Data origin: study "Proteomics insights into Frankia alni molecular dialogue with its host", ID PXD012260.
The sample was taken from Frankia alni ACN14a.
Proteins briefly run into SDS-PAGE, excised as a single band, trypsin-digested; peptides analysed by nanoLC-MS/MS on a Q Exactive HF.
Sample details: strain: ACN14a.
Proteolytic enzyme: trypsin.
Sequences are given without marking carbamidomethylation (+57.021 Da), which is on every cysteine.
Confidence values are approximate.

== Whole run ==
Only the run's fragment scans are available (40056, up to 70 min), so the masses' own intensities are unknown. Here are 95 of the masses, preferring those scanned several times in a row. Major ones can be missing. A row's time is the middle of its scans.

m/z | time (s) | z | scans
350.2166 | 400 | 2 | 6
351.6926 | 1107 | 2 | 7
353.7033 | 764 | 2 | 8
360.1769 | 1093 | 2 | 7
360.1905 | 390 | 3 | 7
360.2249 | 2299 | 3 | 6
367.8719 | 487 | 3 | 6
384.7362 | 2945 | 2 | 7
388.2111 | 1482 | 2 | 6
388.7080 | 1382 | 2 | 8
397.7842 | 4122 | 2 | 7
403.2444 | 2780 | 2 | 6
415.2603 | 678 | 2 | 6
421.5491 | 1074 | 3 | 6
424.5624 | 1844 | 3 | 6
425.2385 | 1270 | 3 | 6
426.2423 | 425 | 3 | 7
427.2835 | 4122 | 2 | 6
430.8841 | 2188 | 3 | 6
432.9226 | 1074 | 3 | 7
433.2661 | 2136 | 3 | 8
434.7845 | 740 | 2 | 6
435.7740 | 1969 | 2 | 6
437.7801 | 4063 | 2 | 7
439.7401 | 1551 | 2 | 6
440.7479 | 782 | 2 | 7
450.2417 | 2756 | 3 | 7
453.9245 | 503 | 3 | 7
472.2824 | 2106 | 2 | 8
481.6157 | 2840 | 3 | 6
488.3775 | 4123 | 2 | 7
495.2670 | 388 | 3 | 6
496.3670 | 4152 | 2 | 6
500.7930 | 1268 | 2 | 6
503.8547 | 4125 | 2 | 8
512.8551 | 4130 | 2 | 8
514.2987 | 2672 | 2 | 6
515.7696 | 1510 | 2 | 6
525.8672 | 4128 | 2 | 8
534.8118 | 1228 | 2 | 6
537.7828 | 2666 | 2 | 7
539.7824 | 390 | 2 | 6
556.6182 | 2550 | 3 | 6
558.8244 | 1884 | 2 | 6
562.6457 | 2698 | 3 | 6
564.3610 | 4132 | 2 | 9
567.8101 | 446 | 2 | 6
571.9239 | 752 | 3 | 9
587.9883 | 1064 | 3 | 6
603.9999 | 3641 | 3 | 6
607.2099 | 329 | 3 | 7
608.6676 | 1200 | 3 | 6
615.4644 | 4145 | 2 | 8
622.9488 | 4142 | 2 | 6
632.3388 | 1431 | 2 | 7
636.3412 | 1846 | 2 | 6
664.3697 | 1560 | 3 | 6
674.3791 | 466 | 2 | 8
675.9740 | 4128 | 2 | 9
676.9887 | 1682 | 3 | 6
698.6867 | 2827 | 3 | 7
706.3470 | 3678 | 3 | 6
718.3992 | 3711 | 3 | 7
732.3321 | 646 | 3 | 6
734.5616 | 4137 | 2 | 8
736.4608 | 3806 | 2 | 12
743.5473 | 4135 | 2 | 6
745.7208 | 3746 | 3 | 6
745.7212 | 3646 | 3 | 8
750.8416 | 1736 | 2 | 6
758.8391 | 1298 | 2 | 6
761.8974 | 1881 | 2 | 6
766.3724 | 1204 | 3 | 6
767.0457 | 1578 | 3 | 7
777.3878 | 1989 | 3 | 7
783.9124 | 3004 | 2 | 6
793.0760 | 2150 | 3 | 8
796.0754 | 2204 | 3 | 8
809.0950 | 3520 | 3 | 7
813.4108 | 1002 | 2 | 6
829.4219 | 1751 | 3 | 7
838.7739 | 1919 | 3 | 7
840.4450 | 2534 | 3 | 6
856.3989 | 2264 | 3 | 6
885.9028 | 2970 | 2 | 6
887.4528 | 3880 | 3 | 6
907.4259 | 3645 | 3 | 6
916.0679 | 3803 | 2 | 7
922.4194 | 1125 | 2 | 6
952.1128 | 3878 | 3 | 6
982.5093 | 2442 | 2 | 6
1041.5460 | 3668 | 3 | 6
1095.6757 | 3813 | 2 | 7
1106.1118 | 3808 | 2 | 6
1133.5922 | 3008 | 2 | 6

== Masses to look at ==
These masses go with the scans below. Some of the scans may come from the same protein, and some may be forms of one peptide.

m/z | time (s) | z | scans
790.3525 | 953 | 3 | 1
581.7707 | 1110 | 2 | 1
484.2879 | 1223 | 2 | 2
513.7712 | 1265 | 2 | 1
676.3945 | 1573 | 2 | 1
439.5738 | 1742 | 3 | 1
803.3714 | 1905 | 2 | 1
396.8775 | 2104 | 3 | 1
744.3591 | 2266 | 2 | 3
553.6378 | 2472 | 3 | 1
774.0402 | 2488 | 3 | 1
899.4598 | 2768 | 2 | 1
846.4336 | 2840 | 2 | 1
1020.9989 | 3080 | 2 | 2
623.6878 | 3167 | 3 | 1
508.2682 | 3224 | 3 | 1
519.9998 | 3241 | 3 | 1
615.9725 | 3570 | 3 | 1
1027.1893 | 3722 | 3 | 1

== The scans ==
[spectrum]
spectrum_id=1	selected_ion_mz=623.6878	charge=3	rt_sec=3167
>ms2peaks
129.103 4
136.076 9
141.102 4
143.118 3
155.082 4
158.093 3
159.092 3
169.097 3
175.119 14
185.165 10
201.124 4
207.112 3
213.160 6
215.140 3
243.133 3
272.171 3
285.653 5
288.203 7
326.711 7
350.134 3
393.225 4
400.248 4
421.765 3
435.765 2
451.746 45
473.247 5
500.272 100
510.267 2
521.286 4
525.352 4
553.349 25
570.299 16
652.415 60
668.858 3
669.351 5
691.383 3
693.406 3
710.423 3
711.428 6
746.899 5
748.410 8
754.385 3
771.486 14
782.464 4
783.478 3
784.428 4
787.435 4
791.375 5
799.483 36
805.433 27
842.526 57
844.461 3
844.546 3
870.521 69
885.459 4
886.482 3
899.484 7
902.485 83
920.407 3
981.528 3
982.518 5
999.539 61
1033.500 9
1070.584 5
Best match: RLPSVVFAPPGGGLQFAR
Probability: 0.99
From: PBP domain-containing protein (FRAAL4947, Q0RG01)
Marked peaks:
175.119: y1
393.225: y3
521.286: y4
691.383: y6
748.410: y7
805.433: y8
902.485: y9
451.746: y9++
999.539: y10
500.272: y10++
1070.584: y11
553.349: b5
652.415: b6
326.711: b6++
799.483: b7
400.248: b7++
870.521: b8
435.765: b8++
158.093: y1-NH3
885.459: y9-NH3
982.518: y10-NH3
782.464: b7-NH3
525.352: a5
771.486: a7
842.526: a8
141.102: internal AP-CO
155.082: internal PG
169.097: internal AP
510.267: internal PGGGLQ

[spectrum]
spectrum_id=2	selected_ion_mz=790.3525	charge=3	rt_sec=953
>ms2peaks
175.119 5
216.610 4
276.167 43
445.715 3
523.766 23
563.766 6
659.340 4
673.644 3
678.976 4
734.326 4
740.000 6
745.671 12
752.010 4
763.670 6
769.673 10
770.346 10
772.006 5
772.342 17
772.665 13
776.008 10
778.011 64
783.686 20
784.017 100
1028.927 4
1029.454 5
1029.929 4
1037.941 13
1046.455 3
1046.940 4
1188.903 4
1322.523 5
Best match: unknown

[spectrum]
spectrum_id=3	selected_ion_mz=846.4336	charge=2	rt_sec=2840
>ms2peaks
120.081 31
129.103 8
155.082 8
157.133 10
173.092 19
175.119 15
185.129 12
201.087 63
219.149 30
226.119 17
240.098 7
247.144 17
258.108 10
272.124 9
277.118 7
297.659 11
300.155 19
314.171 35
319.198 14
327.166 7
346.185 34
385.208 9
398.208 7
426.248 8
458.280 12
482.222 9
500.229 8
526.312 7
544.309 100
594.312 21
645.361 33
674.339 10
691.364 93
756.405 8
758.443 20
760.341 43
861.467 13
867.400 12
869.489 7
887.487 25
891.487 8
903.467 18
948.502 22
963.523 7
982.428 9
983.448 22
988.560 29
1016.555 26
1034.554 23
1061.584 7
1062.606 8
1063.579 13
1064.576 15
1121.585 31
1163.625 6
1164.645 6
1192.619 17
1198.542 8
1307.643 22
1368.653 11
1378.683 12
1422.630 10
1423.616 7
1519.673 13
Best match: AELADASFELTPQTAK
Probability: 0.90
From: PBP domain-containing protein (FRAAL4947, Q0RG01)
Marked peaks:
319.198: y3
544.309: y5
645.361: y6
758.443: y7
887.487: y8
1034.554: y9
1121.585: y10
1192.619: y11
1307.643: y12
1378.683: y13
201.087: b2
314.171: b3
385.208: b4
500.229: b5
129.103: y1-H2O
1016.555: y9-H2O
482.222: b5-H2O
173.092: a2
157.133: internal LA-CO
185.129: internal LA
226.119: internal PQ
258.108: internal ADA
277.118: internal FE
300.155: internal LAD
327.166: internal TPQ
120.081: imm. F
Likely co-fragmented peptide: RKGGEVEFIPPDEVDYMDVSPR (3+, m/z 845.74): y1 175.119, b7 756.405, y7 867.400, b8 903.467, y8 982.428, y12 1422.630, y13 1519.673

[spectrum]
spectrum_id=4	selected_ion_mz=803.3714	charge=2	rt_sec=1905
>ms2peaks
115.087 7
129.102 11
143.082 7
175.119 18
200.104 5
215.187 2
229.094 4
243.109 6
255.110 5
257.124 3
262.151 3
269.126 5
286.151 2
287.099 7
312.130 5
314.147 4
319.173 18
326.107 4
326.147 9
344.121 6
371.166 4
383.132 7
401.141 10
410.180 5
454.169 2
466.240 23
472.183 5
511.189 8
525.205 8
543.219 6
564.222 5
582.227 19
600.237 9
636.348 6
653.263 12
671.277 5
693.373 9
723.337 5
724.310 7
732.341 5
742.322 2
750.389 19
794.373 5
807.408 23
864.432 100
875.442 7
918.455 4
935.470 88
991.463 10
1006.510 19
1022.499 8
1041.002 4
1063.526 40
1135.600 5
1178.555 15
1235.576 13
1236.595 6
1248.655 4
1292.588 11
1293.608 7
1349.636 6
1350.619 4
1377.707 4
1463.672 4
Best match: AAGGGGGDGAAGGGGGIFGSR
Probability: 0.99
From: PBP domain-containing protein (FRAAL4947, Q0RG01)
Marked peaks:
175.119: y1
262.151: y2
319.173: y3
466.240: y4
636.348: y6
693.373: y7
750.389: y8
807.408: y9
864.432: y10
935.470: y11
1006.510: y12
1063.526: y13
1178.555: y14
1235.576: y15
1292.588: y16
1349.636: y17
1463.672: y19
732.341: y19++
143.082: b2
200.104: b3
257.124: b4
314.147: b5
371.166: b6
543.219: b8
600.237: b9
671.277: b10
742.322: b11
918.455: y11-NH3
723.337: y19-H2O++
410.180: b7-H2O
525.205: b8-H2O
582.227: b9-H2O
653.263: b10-H2O
724.310: b11-H2O
115.087: a2
286.151: a5
794.373: precursor-H2O++
229.094: internal GGGG
243.109: internal AGGG
287.099: internal GGGD

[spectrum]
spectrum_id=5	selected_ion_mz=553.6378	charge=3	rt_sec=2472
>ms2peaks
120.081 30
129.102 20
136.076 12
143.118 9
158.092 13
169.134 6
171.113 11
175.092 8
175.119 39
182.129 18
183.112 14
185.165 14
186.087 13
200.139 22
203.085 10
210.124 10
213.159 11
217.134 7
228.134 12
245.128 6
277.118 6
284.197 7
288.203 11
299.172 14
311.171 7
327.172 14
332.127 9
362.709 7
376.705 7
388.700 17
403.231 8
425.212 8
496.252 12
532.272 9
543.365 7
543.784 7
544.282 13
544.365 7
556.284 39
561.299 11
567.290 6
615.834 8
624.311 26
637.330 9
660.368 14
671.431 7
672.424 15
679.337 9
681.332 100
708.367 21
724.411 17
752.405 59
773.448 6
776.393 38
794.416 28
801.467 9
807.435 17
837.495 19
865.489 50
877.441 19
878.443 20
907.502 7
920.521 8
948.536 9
Best match: RLGDGGPVLLGGAAYSR
Probability: 0.99
From: PBP domain-containing protein (FRAAL4947, Q0RG01)
Marked peaks:
175.119: y1
425.212: y3
496.252: y4
567.290: y5
624.311: y6
681.332: y7
794.416: y8
907.502: y9
556.284: b6
327.172: b7++
752.405: b8
376.705: b8++
865.489: b9
158.092: y1-NH3
724.411: a8
837.495: a9
143.118: internal LG-CO
171.113: internal LG
185.165: internal VL-CO
186.087: internal GGA
213.159: internal VL
228.134: internal LGG
284.197: internal LLG
299.172: internal LGGA
311.171: internal GGPV
136.076: imm. Y

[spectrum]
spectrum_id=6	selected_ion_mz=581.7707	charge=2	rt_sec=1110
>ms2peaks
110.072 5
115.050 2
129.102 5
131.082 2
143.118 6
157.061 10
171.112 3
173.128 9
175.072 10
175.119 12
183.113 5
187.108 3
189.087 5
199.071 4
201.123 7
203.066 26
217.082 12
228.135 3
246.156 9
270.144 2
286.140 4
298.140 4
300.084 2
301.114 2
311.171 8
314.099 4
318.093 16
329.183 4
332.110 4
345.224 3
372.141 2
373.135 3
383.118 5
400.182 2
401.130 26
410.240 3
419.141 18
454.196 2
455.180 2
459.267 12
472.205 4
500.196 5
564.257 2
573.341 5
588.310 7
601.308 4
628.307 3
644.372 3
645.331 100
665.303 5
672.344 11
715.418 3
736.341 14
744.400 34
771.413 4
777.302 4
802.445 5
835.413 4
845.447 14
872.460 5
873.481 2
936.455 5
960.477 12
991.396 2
Best match: SDDTVGENVAR
Probability: 0.99
From: PBP domain-containing protein (FRAAL4947, Q0RG01)
Marked peaks:
175.119: y1
246.156: y2
345.224: y3
459.267: y4
588.310: y5
645.331: y6
744.400: y7
845.447: y8
960.477: y9
203.066: b2
318.093: b3
419.141: b4
628.307: y6-NH3
300.084: b3-H2O
401.130: b4-H2O
500.196: b5-H2O
175.072: a2
143.118: internal VA-CO
171.112: internal VA
173.128: internal TV-CO
183.113: internal TV-H2O
189.087: internal DT-CO
199.071: internal DT-H2O
201.123: internal TV
217.082: internal DT
286.140: internal VGE
301.114: internal GEN
314.099: internal DDT-H2O
332.110: internal DDT
400.182: internal VGEN

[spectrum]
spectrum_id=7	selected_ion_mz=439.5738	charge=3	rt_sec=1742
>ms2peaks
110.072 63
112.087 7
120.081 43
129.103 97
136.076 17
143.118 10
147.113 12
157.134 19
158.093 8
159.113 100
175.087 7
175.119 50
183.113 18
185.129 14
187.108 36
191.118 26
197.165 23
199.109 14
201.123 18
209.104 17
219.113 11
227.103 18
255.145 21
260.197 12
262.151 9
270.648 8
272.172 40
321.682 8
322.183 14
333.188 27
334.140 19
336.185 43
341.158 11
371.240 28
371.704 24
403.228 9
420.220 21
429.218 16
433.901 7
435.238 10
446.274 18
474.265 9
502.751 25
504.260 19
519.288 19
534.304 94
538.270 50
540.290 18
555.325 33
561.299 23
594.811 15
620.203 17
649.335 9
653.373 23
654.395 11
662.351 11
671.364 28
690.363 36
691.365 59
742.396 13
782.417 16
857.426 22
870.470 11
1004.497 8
Best match: KIAFDAHYVPR
Probability: 0.99
From: PBP domain-containing protein (FRAAL4947, Q0RG01)
Marked peaks:
175.119: y1
272.172: y2
371.240: y3
534.304: y4
671.364: y5
336.185: y5++
742.396: y6
371.704: y6++
857.426: y7
429.218: y7++
1004.497: y8
502.751: y8++
538.270: y9++
594.811: y10++
158.093: y1-NH3
255.145: y2-NH3
433.901: precursor-NH3+++
157.134: internal IA-CO
185.129: internal IA
191.118: internal AF-CO
209.104: internal AH
219.113: internal AF
334.140: internal AFD
110.072: imm. H
112.087: imm. R-NH3
120.081: imm. F
136.076: imm. Y

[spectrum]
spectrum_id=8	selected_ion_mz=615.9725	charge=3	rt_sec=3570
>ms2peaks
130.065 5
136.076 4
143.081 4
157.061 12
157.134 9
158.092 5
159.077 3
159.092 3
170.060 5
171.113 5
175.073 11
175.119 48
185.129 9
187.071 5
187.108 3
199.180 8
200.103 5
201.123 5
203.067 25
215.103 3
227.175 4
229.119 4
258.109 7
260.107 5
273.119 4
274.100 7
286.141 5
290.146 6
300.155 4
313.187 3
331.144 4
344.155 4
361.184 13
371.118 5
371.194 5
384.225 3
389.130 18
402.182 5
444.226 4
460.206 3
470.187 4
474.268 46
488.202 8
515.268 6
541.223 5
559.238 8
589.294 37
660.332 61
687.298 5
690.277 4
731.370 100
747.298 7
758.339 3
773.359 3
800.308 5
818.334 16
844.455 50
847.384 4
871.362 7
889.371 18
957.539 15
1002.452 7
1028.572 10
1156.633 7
Best match: SDADVAMGAALIAADLADR
Probability: 0.99
From: PBP domain-containing protein (FRAAL4947, Q0RG01)
Marked peaks:
175.119: y1
290.146: y2
361.184: y3
474.268: y4
589.294: y5
660.332: y6
731.370: y7
844.455: y8
957.539: y9
1028.572: y10
1156.633: y12
203.067: b2
274.100: b3
389.130: b4
488.202: b5
559.238: b6
690.277: b7
747.298: b8
818.334: b9
889.371: b10
1002.452: b11
158.092: y1-NH3
273.119: y2-NH3
344.155: y3-NH3
371.118: b4-H2O
470.187: b5-H2O
541.223: b6-H2O
871.362: b10-H2O
175.073: a2
460.206: a5
143.081: internal AA
157.134: internal AL-CO
159.077: internal DA-CO
171.113: internal VA
185.129: internal AL
187.071: internal DA
187.108: internal DV-CO
199.180: internal LI-CO
200.103: internal GAA
201.123: internal DL-CO
215.103: internal DV
227.175: internal LI
229.119: internal DL
258.109: internal AAD
260.107: internal AMG
286.141: internal ADV
300.155: internal ADL
313.187: internal GAAL
331.144: internal AMGA
371.194: internal IAAD

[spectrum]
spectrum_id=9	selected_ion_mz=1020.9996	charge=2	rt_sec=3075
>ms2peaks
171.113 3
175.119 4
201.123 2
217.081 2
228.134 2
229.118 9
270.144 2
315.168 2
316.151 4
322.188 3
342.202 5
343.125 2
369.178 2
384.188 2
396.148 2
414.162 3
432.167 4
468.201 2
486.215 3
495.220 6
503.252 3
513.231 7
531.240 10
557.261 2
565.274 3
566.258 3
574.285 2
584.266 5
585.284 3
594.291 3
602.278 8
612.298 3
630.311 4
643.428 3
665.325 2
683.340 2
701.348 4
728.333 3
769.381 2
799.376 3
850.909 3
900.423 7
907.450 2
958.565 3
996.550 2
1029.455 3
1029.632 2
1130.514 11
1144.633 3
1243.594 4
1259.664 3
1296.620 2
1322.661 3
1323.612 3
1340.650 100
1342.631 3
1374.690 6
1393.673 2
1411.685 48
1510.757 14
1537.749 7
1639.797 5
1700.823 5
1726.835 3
Best match: VAGSSEVAPITETAYNEFR
Probability: 0.99
From: PBP domain-containing protein (FRAAL4947, Q0RG01)
Marked peaks:
175.119: y1
322.188: y2
565.274: y4
728.333: y5
799.376: y6
900.423: y7
1130.514: y9
1243.594: y10
1340.650: y11
1411.685: y12
1510.757: y13
1639.797: y14
1726.835: y15
171.113: b2
228.134: b3
315.168: b4
531.240: b6
630.311: b7
701.348: b8
1323.612: y11-NH3
1393.673: y12-H2O
384.188: b5-H2O
513.231: b6-H2O
612.298: b7-H2O
683.340: b8-H2O
217.081: internal SE
316.151: internal SEV
Likely co-fragmented peptide: VEIYYDDDASLDVLAGRK (2+, m/z 1021.51): b2 229.118, b3 342.202, y6 643.428, y9 958.565, y11 1144.633, y12 1259.664, y13 1374.690, y14 1537.749, y15 1700.823

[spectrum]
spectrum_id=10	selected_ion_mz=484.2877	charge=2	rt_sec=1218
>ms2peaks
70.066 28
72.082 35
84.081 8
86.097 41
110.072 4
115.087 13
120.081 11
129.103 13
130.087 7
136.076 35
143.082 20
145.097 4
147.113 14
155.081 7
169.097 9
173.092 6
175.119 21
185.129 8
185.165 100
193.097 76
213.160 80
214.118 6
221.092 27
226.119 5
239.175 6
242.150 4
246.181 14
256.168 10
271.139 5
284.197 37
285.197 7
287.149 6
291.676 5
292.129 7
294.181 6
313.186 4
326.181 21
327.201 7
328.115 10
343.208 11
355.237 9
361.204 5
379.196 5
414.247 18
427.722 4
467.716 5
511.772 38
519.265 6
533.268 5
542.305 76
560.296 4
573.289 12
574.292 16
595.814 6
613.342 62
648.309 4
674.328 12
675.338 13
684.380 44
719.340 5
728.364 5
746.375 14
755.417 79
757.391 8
Best match: VLAAAGAAPAR
Probability: 0.99
From: PBP domain-containing protein (FRAAL4947, Q0RG01)
Marked peaks:
175.119: y1
343.208: y3
414.247: y4
542.305: y6
613.342: y7
684.380: y8
755.417: y9
213.160: b2
284.197: b3
355.237: b4
326.181: y3-NH3
185.165: a2
115.087: internal AA-CO
143.082: internal AA
169.097: internal AP
185.129: internal LA
214.118: internal AAA
256.168: internal LAA
271.139: internal AAAG
327.201: internal LAAA
70.066: imm. P
72.082: imm. V
86.097: imm. L/I

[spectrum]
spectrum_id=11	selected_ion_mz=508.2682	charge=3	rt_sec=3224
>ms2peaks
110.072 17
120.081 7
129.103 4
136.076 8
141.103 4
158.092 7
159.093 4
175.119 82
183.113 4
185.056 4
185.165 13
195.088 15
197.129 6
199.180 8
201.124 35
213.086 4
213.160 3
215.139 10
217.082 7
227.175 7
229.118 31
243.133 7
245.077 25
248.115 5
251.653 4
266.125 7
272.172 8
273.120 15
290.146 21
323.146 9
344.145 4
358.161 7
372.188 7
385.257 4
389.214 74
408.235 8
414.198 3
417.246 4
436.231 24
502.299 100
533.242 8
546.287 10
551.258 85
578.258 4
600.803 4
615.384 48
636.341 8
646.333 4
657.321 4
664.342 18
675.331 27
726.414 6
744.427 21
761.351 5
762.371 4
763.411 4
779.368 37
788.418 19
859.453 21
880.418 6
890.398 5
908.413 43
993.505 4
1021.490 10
Best match: HGAGLDLDELLVDR
Probability: 0.99
From: PBP domain-containing protein (FRAAL4947, Q0RG01)
Marked peaks:
175.119: y1
290.146: y2
389.214: y3
502.299: y4
251.653: y4++
615.384: y5
744.427: y6
859.453: y7
195.088: b2
266.125: b3
323.146: b4
436.231: b5
551.258: b6
664.342: b7
779.368: b8
908.413: b9
1021.490: b10
158.092: y1-NH3
273.120: y2-NH3
372.188: y3-NH3
726.414: y6-H2O
248.115: b3-H2O
533.242: b6-H2O
646.333: b7-H2O
890.398: b9-H2O
408.235: a5
880.418: a9
993.505: a10
185.165: internal LV-CO
199.180: internal LL-CO
201.124: internal LD-CO
213.160: internal LV
215.139: internal EL-CO
217.082: internal DE-CO
227.175: internal LL
229.118: internal LD
243.133: internal EL
245.077: internal DE
344.145: internal DLD
358.161: internal LDE
110.072: imm. H

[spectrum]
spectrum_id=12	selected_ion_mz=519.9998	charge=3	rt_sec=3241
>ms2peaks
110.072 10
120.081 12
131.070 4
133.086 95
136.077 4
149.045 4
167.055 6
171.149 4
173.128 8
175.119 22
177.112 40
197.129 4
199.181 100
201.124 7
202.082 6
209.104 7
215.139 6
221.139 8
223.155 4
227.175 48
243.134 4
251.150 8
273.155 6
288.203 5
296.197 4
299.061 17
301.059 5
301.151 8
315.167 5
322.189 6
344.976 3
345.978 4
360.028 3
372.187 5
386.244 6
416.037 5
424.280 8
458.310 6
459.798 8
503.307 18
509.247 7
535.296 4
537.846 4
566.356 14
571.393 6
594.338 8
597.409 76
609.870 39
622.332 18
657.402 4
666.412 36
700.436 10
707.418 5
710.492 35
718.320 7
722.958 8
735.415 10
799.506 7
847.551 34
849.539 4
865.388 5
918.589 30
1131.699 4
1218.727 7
Best match: ILLSGGVAHLPLVLR
Probability: 0.99
From: PBP domain-containing protein (FRAAL4947, Q0RG01)
Marked peaks:
175.119: y1
288.203: y2
597.409: y5
710.492: y6
847.551: y7
424.280: y7++
918.589: y8
459.798: y8++
537.846: y10++
1131.699: y11
566.356: y11++
1218.727: y12
609.870: y12++
666.412: y13++
722.958: y14++
227.175: b2
657.402: y13-H2O++
199.181: a2
173.128: internal LS-CO
201.124: internal LS
202.082: internal SGG
209.104: internal AH
223.155: internal HL-CO
251.150: internal HL
301.151: internal SGGV
315.167: internal LSGG
322.189: internal AHL
110.072: imm. H

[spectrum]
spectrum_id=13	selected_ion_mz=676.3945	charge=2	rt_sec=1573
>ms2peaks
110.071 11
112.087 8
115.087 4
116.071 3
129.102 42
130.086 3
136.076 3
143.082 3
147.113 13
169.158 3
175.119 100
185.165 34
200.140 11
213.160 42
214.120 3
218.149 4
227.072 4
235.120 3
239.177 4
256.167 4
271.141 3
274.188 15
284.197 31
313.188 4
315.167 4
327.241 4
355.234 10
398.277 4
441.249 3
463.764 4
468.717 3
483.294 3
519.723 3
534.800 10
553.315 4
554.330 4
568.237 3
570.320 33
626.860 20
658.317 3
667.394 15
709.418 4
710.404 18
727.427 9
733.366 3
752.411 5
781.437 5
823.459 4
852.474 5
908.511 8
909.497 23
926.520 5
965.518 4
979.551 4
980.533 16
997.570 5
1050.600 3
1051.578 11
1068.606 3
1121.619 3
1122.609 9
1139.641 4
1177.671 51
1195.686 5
Against scan 10, this peptide measures about 384.21 Da heavier. Shared peaks include that scan's b2, b3, b4 and y1. Shifted by that mass: scan 10's y3 to 727.427 (y6 here), y6 to 926.520 (y9 here), y9 to 1139.641 (y12 here).
Best match: VLAAAGAAPARLDR
Probability: 0.99
From: PBP domain-containing protein (FRAAL4947, Q0RG01)
Marked peaks:
175.119: y1
727.427: y6
926.520: y9
463.764: y9++
534.800: y11++
1139.641: y12
570.320: y12++
626.860: y13++
213.160: b2
284.197: b3
355.234: b4
483.294: b6
554.330: b7
1177.671: b13
709.418: y6-H2O
710.404: y6-NH3
781.437: y7-NH3
852.474: y8-NH3
908.511: y9-H2O
909.497: y9-NH3
979.551: y10-H2O
980.533: y10-NH3
1051.578: y11-NH3
1121.619: y12-H2O
1122.609: y12-NH3
185.165: a2
327.241: a4
667.394: precursor-H2O++
115.087: internal AA-CO
143.082: internal AA
214.120: internal AAA
256.167: internal LAA
271.141: internal AAAG
553.315: internal PARLD
112.087: imm. R-NH3

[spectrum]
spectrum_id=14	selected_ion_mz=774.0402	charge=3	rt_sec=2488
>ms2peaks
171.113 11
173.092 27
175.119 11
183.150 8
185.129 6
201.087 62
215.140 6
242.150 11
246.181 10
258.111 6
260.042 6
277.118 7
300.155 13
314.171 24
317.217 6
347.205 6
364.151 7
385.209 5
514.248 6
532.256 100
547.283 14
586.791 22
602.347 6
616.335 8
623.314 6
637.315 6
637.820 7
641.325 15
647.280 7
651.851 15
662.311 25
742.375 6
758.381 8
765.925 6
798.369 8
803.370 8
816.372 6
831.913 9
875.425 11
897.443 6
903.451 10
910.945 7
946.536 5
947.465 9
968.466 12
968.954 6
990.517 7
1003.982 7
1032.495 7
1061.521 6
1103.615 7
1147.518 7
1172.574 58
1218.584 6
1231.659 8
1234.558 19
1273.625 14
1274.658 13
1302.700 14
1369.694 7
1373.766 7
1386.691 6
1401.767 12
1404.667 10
Compared with scan 3, the neutral mass is about 628.25 Da heavier. Recurring here: that scan's b2, b3 and b4. Shifted by that mass: that scan's y3 to 947.465 (y9 here), y5 to 1172.574 (y11 here), y6 to 1273.625 (y12 here).
Best match: AELADASFELTPQTAKDPGCAK
Probability: 0.99
From: PBP domain-containing protein (FRAAL4947, Q0RG01)
Marked peaks:
532.256: y5
647.280: y6
947.465: y9
1172.574: y11
586.791: y11++
1273.625: y12
637.315: y12++
758.381: y14++
831.913: y15++
875.425: y16++
910.945: y17++
968.466: y18++
1003.982: y19++
201.087: b2
314.171: b3
385.209: b4
1369.694: y13-NH3
173.092: a2
185.129: internal LA
215.140: internal LT
258.111: internal ADA
277.118: internal FE
300.155: internal LAD
364.151: internal SFE
641.325: internal PQTAKD
637.820: y12++ isotope
Likely co-fragmented peptide: AVVDEGSGTVAVSDEQLDAEATR (3+, m/z 773.70): b2 171.113, y1 175.119, y3 347.205, b5 514.248, y5 547.283, y6 662.311, b9 816.372, y8 903.451, y9 1032.495, y10 1147.518, y11 1234.558, y13 1404.667

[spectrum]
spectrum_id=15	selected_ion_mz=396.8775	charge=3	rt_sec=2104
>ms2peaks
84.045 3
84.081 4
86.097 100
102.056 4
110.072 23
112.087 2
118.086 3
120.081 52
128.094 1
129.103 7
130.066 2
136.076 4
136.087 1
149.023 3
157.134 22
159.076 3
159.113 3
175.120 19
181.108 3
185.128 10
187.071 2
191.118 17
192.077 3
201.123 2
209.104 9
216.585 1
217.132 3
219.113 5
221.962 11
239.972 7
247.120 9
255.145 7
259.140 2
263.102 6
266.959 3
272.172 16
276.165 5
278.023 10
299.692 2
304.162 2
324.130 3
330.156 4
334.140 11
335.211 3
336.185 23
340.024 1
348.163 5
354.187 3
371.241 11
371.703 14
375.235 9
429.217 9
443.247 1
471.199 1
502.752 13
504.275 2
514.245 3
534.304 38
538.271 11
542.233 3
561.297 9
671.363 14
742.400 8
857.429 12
Compared with scan 7, this peptide measures about 128.09 Da lighter. The peaks in common include that scan's y5, y5++, y6, y6++, y7, y7++, y8++ and y9++.
Best match: IAFDAHYVPR
Probability: 0.99
From: PBP domain-containing protein (FRAAL4947, Q0RG01)
Marked peaks:
175.120: y1
272.172: y2
371.241: y3
534.304: y4
671.363: y5
336.185: y5++
742.400: y6
371.703: y6++
857.429: y7
429.217: y7++
502.752: y8++
538.271: y9++
185.128: b2
255.145: y2-NH3
259.140: y4-NH3++
157.134: a2
159.076: internal DA-CO
181.108: internal AH-CO
187.071: internal DA
191.118: internal AF-CO
209.104: internal AH
219.113: internal AF
263.102: internal FD
324.130: internal DAH
334.140: internal AFD
471.199: internal FDAH
86.097: imm. L/I
110.072: imm. H
112.087: imm. R-NH3
120.081: imm. F
136.076: imm. Y

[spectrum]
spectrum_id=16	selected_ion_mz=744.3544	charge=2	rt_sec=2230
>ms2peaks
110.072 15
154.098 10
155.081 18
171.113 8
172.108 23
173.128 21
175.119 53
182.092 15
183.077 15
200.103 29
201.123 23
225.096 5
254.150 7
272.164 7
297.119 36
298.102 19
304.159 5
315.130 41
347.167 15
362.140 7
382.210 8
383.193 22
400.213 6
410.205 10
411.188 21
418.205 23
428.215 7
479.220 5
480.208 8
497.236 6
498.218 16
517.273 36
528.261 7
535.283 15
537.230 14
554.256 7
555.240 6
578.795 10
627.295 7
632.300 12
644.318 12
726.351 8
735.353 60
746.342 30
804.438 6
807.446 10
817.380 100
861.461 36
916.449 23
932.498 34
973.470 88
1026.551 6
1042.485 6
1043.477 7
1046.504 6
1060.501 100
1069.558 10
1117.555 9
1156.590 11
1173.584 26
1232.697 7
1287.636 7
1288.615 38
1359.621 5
Best match: QADLSGVANDVAGDR
Probability: 0.99
From: PBP domain-containing protein (FRAAL4947, Q0RG01)
Marked peaks:
175.119: y1
347.167: y3
418.205: y4
517.273: y5
632.300: y6
746.342: y7
817.380: y8
916.449: y9
973.470: y10
1060.501: y11
1173.584: y12
1288.615: y13
200.103: b2
315.130: b3
428.215: b4
1042.485: y11-H2O
1043.477: y11-NH3
182.092: b2-H2O
183.077: b2-NH3
297.119: b3-H2O
298.102: b3-NH3
410.205: b4-H2O
411.188: b4-NH3
497.236: b5-H2O
498.218: b5-NH3
554.256: b6-H2O
555.240: b6-NH3
172.108: a2
735.353: precursor-H2O++
171.113: internal VA
173.128: internal LS-CO
201.123: internal LS

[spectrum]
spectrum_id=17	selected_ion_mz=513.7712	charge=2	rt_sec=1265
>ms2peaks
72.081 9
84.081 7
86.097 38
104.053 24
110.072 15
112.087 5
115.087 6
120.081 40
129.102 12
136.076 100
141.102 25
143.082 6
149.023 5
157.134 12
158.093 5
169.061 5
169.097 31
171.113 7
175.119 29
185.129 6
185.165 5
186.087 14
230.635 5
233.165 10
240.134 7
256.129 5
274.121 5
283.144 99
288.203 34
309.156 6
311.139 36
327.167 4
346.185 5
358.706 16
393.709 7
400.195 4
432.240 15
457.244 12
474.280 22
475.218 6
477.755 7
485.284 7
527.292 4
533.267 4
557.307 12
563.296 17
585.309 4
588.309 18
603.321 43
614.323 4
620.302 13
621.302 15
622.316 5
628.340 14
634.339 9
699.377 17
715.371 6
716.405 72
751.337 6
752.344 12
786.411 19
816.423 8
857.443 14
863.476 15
Best match: YFLENGRK
Probability: 0.99
From: PBP domain-containing protein (FRAAL4947, Q0RG01)
Marked peaks:
474.280: y4
603.321: y5
716.405: y6
358.706: y6++
863.476: y7
432.240: y7++
311.139: b2
129.102: y1-H2O
585.309: y5-H2O
699.377: y6-NH3
283.144: a2
84.081: imm. K-NH3
86.097: imm. L/I
112.087: imm. R-NH3
120.081: imm. F
136.076: imm. Y
Likely co-fragmented peptide: LPTTSPTGPR (2+, m/z 513.78): y1 175.119, y5 527.292, y6 614.323, y7 715.371, y8 816.423

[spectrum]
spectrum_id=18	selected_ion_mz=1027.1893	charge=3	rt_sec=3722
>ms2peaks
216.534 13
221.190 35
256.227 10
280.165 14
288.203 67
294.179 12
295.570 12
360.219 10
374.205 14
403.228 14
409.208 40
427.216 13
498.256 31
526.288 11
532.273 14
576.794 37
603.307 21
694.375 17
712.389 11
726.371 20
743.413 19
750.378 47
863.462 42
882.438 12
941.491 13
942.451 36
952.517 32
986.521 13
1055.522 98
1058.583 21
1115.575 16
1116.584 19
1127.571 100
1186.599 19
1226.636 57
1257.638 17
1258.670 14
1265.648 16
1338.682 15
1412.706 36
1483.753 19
Best match: unassigned

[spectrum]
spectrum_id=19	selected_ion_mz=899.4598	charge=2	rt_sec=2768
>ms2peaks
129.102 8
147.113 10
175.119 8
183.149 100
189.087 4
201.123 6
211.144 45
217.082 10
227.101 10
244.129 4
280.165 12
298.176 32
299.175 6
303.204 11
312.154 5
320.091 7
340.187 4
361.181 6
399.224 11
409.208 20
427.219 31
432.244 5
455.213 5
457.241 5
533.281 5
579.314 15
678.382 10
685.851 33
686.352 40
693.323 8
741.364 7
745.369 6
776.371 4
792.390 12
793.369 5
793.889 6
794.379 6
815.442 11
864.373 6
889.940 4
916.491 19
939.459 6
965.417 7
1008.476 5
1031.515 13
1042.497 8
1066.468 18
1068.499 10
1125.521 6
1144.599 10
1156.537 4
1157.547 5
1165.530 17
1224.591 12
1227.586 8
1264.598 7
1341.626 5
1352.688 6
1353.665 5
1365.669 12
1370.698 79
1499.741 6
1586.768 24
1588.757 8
Best match: KDVDGAYM[Oxidation]TKVDLQAK
Probability: 0.30
Not ruled out: SAINAIANPQMPEVGER via the M+1 peak, 0.20
More than one peptide fits the precursor and some of the fragments.
From: Keratin, type II cytoskeletal 1 (KRT1, P04264, Homo sapiens) (or a close relative), a common contaminant, if the peptide is right
Marked peaks, assuming the first:
147.113: y1
244.129: b2
1125.521: b10
1224.591: b11
129.102: y1-H2O
201.123: y2-NH3
227.101: b2-NH3

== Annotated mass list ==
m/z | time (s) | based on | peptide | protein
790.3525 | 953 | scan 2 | unknown | -
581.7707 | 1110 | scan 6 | SDDTVGENVAR | PBP domain-containing protein (Q0RG01)
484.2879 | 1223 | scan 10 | VLAAAGAAPAR | PBP domain-containing protein (Q0RG01)
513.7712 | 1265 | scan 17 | YFLENGRK | PBP domain-containing protein (Q0RG01)
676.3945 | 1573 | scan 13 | VLAAAGAAPARLDR | PBP domain-containing protein (Q0RG01)
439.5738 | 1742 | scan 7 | KIAFDAHYVPR | PBP domain-containing protein (Q0RG01)
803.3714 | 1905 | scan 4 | AAGGGGGDGAAGGGGGIFGSR | PBP domain-containing protein (Q0RG01)
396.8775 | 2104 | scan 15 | IAFDAHYVPR | PBP domain-containing protein (Q0RG01)
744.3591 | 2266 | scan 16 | QADLSGVANDVAGDR | PBP domain-containing protein (Q0RG01)
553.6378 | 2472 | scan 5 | RLGDGGPVLLGGAAYSR | PBP domain-containing protein (Q0RG01)
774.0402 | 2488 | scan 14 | AELADASFELTPQTAKDPGCAK | PBP domain-containing protein (Q0RG01)
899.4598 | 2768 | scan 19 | KDVDGAYM[Oxidation]TKVDLQAK (only a guess) | KRT1 of Homo sapiens (or a close relative), a contaminant, if the peptide is right
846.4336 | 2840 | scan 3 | AELADASFELTPQTAK | PBP domain-containing protein (Q0RG01)
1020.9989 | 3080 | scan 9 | VAGSSEVAPITETAYNEFR | PBP domain-containing protein (Q0RG01)
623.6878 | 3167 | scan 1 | RLPSVVFAPPGGGLQFAR | PBP domain-containing protein (Q0RG01)
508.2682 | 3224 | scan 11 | HGAGLDLDELLVDR | PBP domain-containing protein (Q0RG01)
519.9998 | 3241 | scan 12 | ILLSGGVAHLPLVLR | PBP domain-containing protein (Q0RG01)
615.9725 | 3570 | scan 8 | SDADVAMGAALIAADLADR | PBP domain-containing protein (Q0RG01)
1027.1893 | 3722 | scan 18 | unknown | -

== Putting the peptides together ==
- Scans 1, 3, 4, 5, 6, 7, 8, 9, 10, 11, 12, 13, 14, 15, 16 and 17: 16 peptides of PBP domain-containing protein (FRAAL4947, Q0RG01). These scans cover residues 54-71, 91-107, 221-248, 329-343, 359-377, 526-546, 613-631, 658-679, 766-780 and 849-877 of its 890 residues.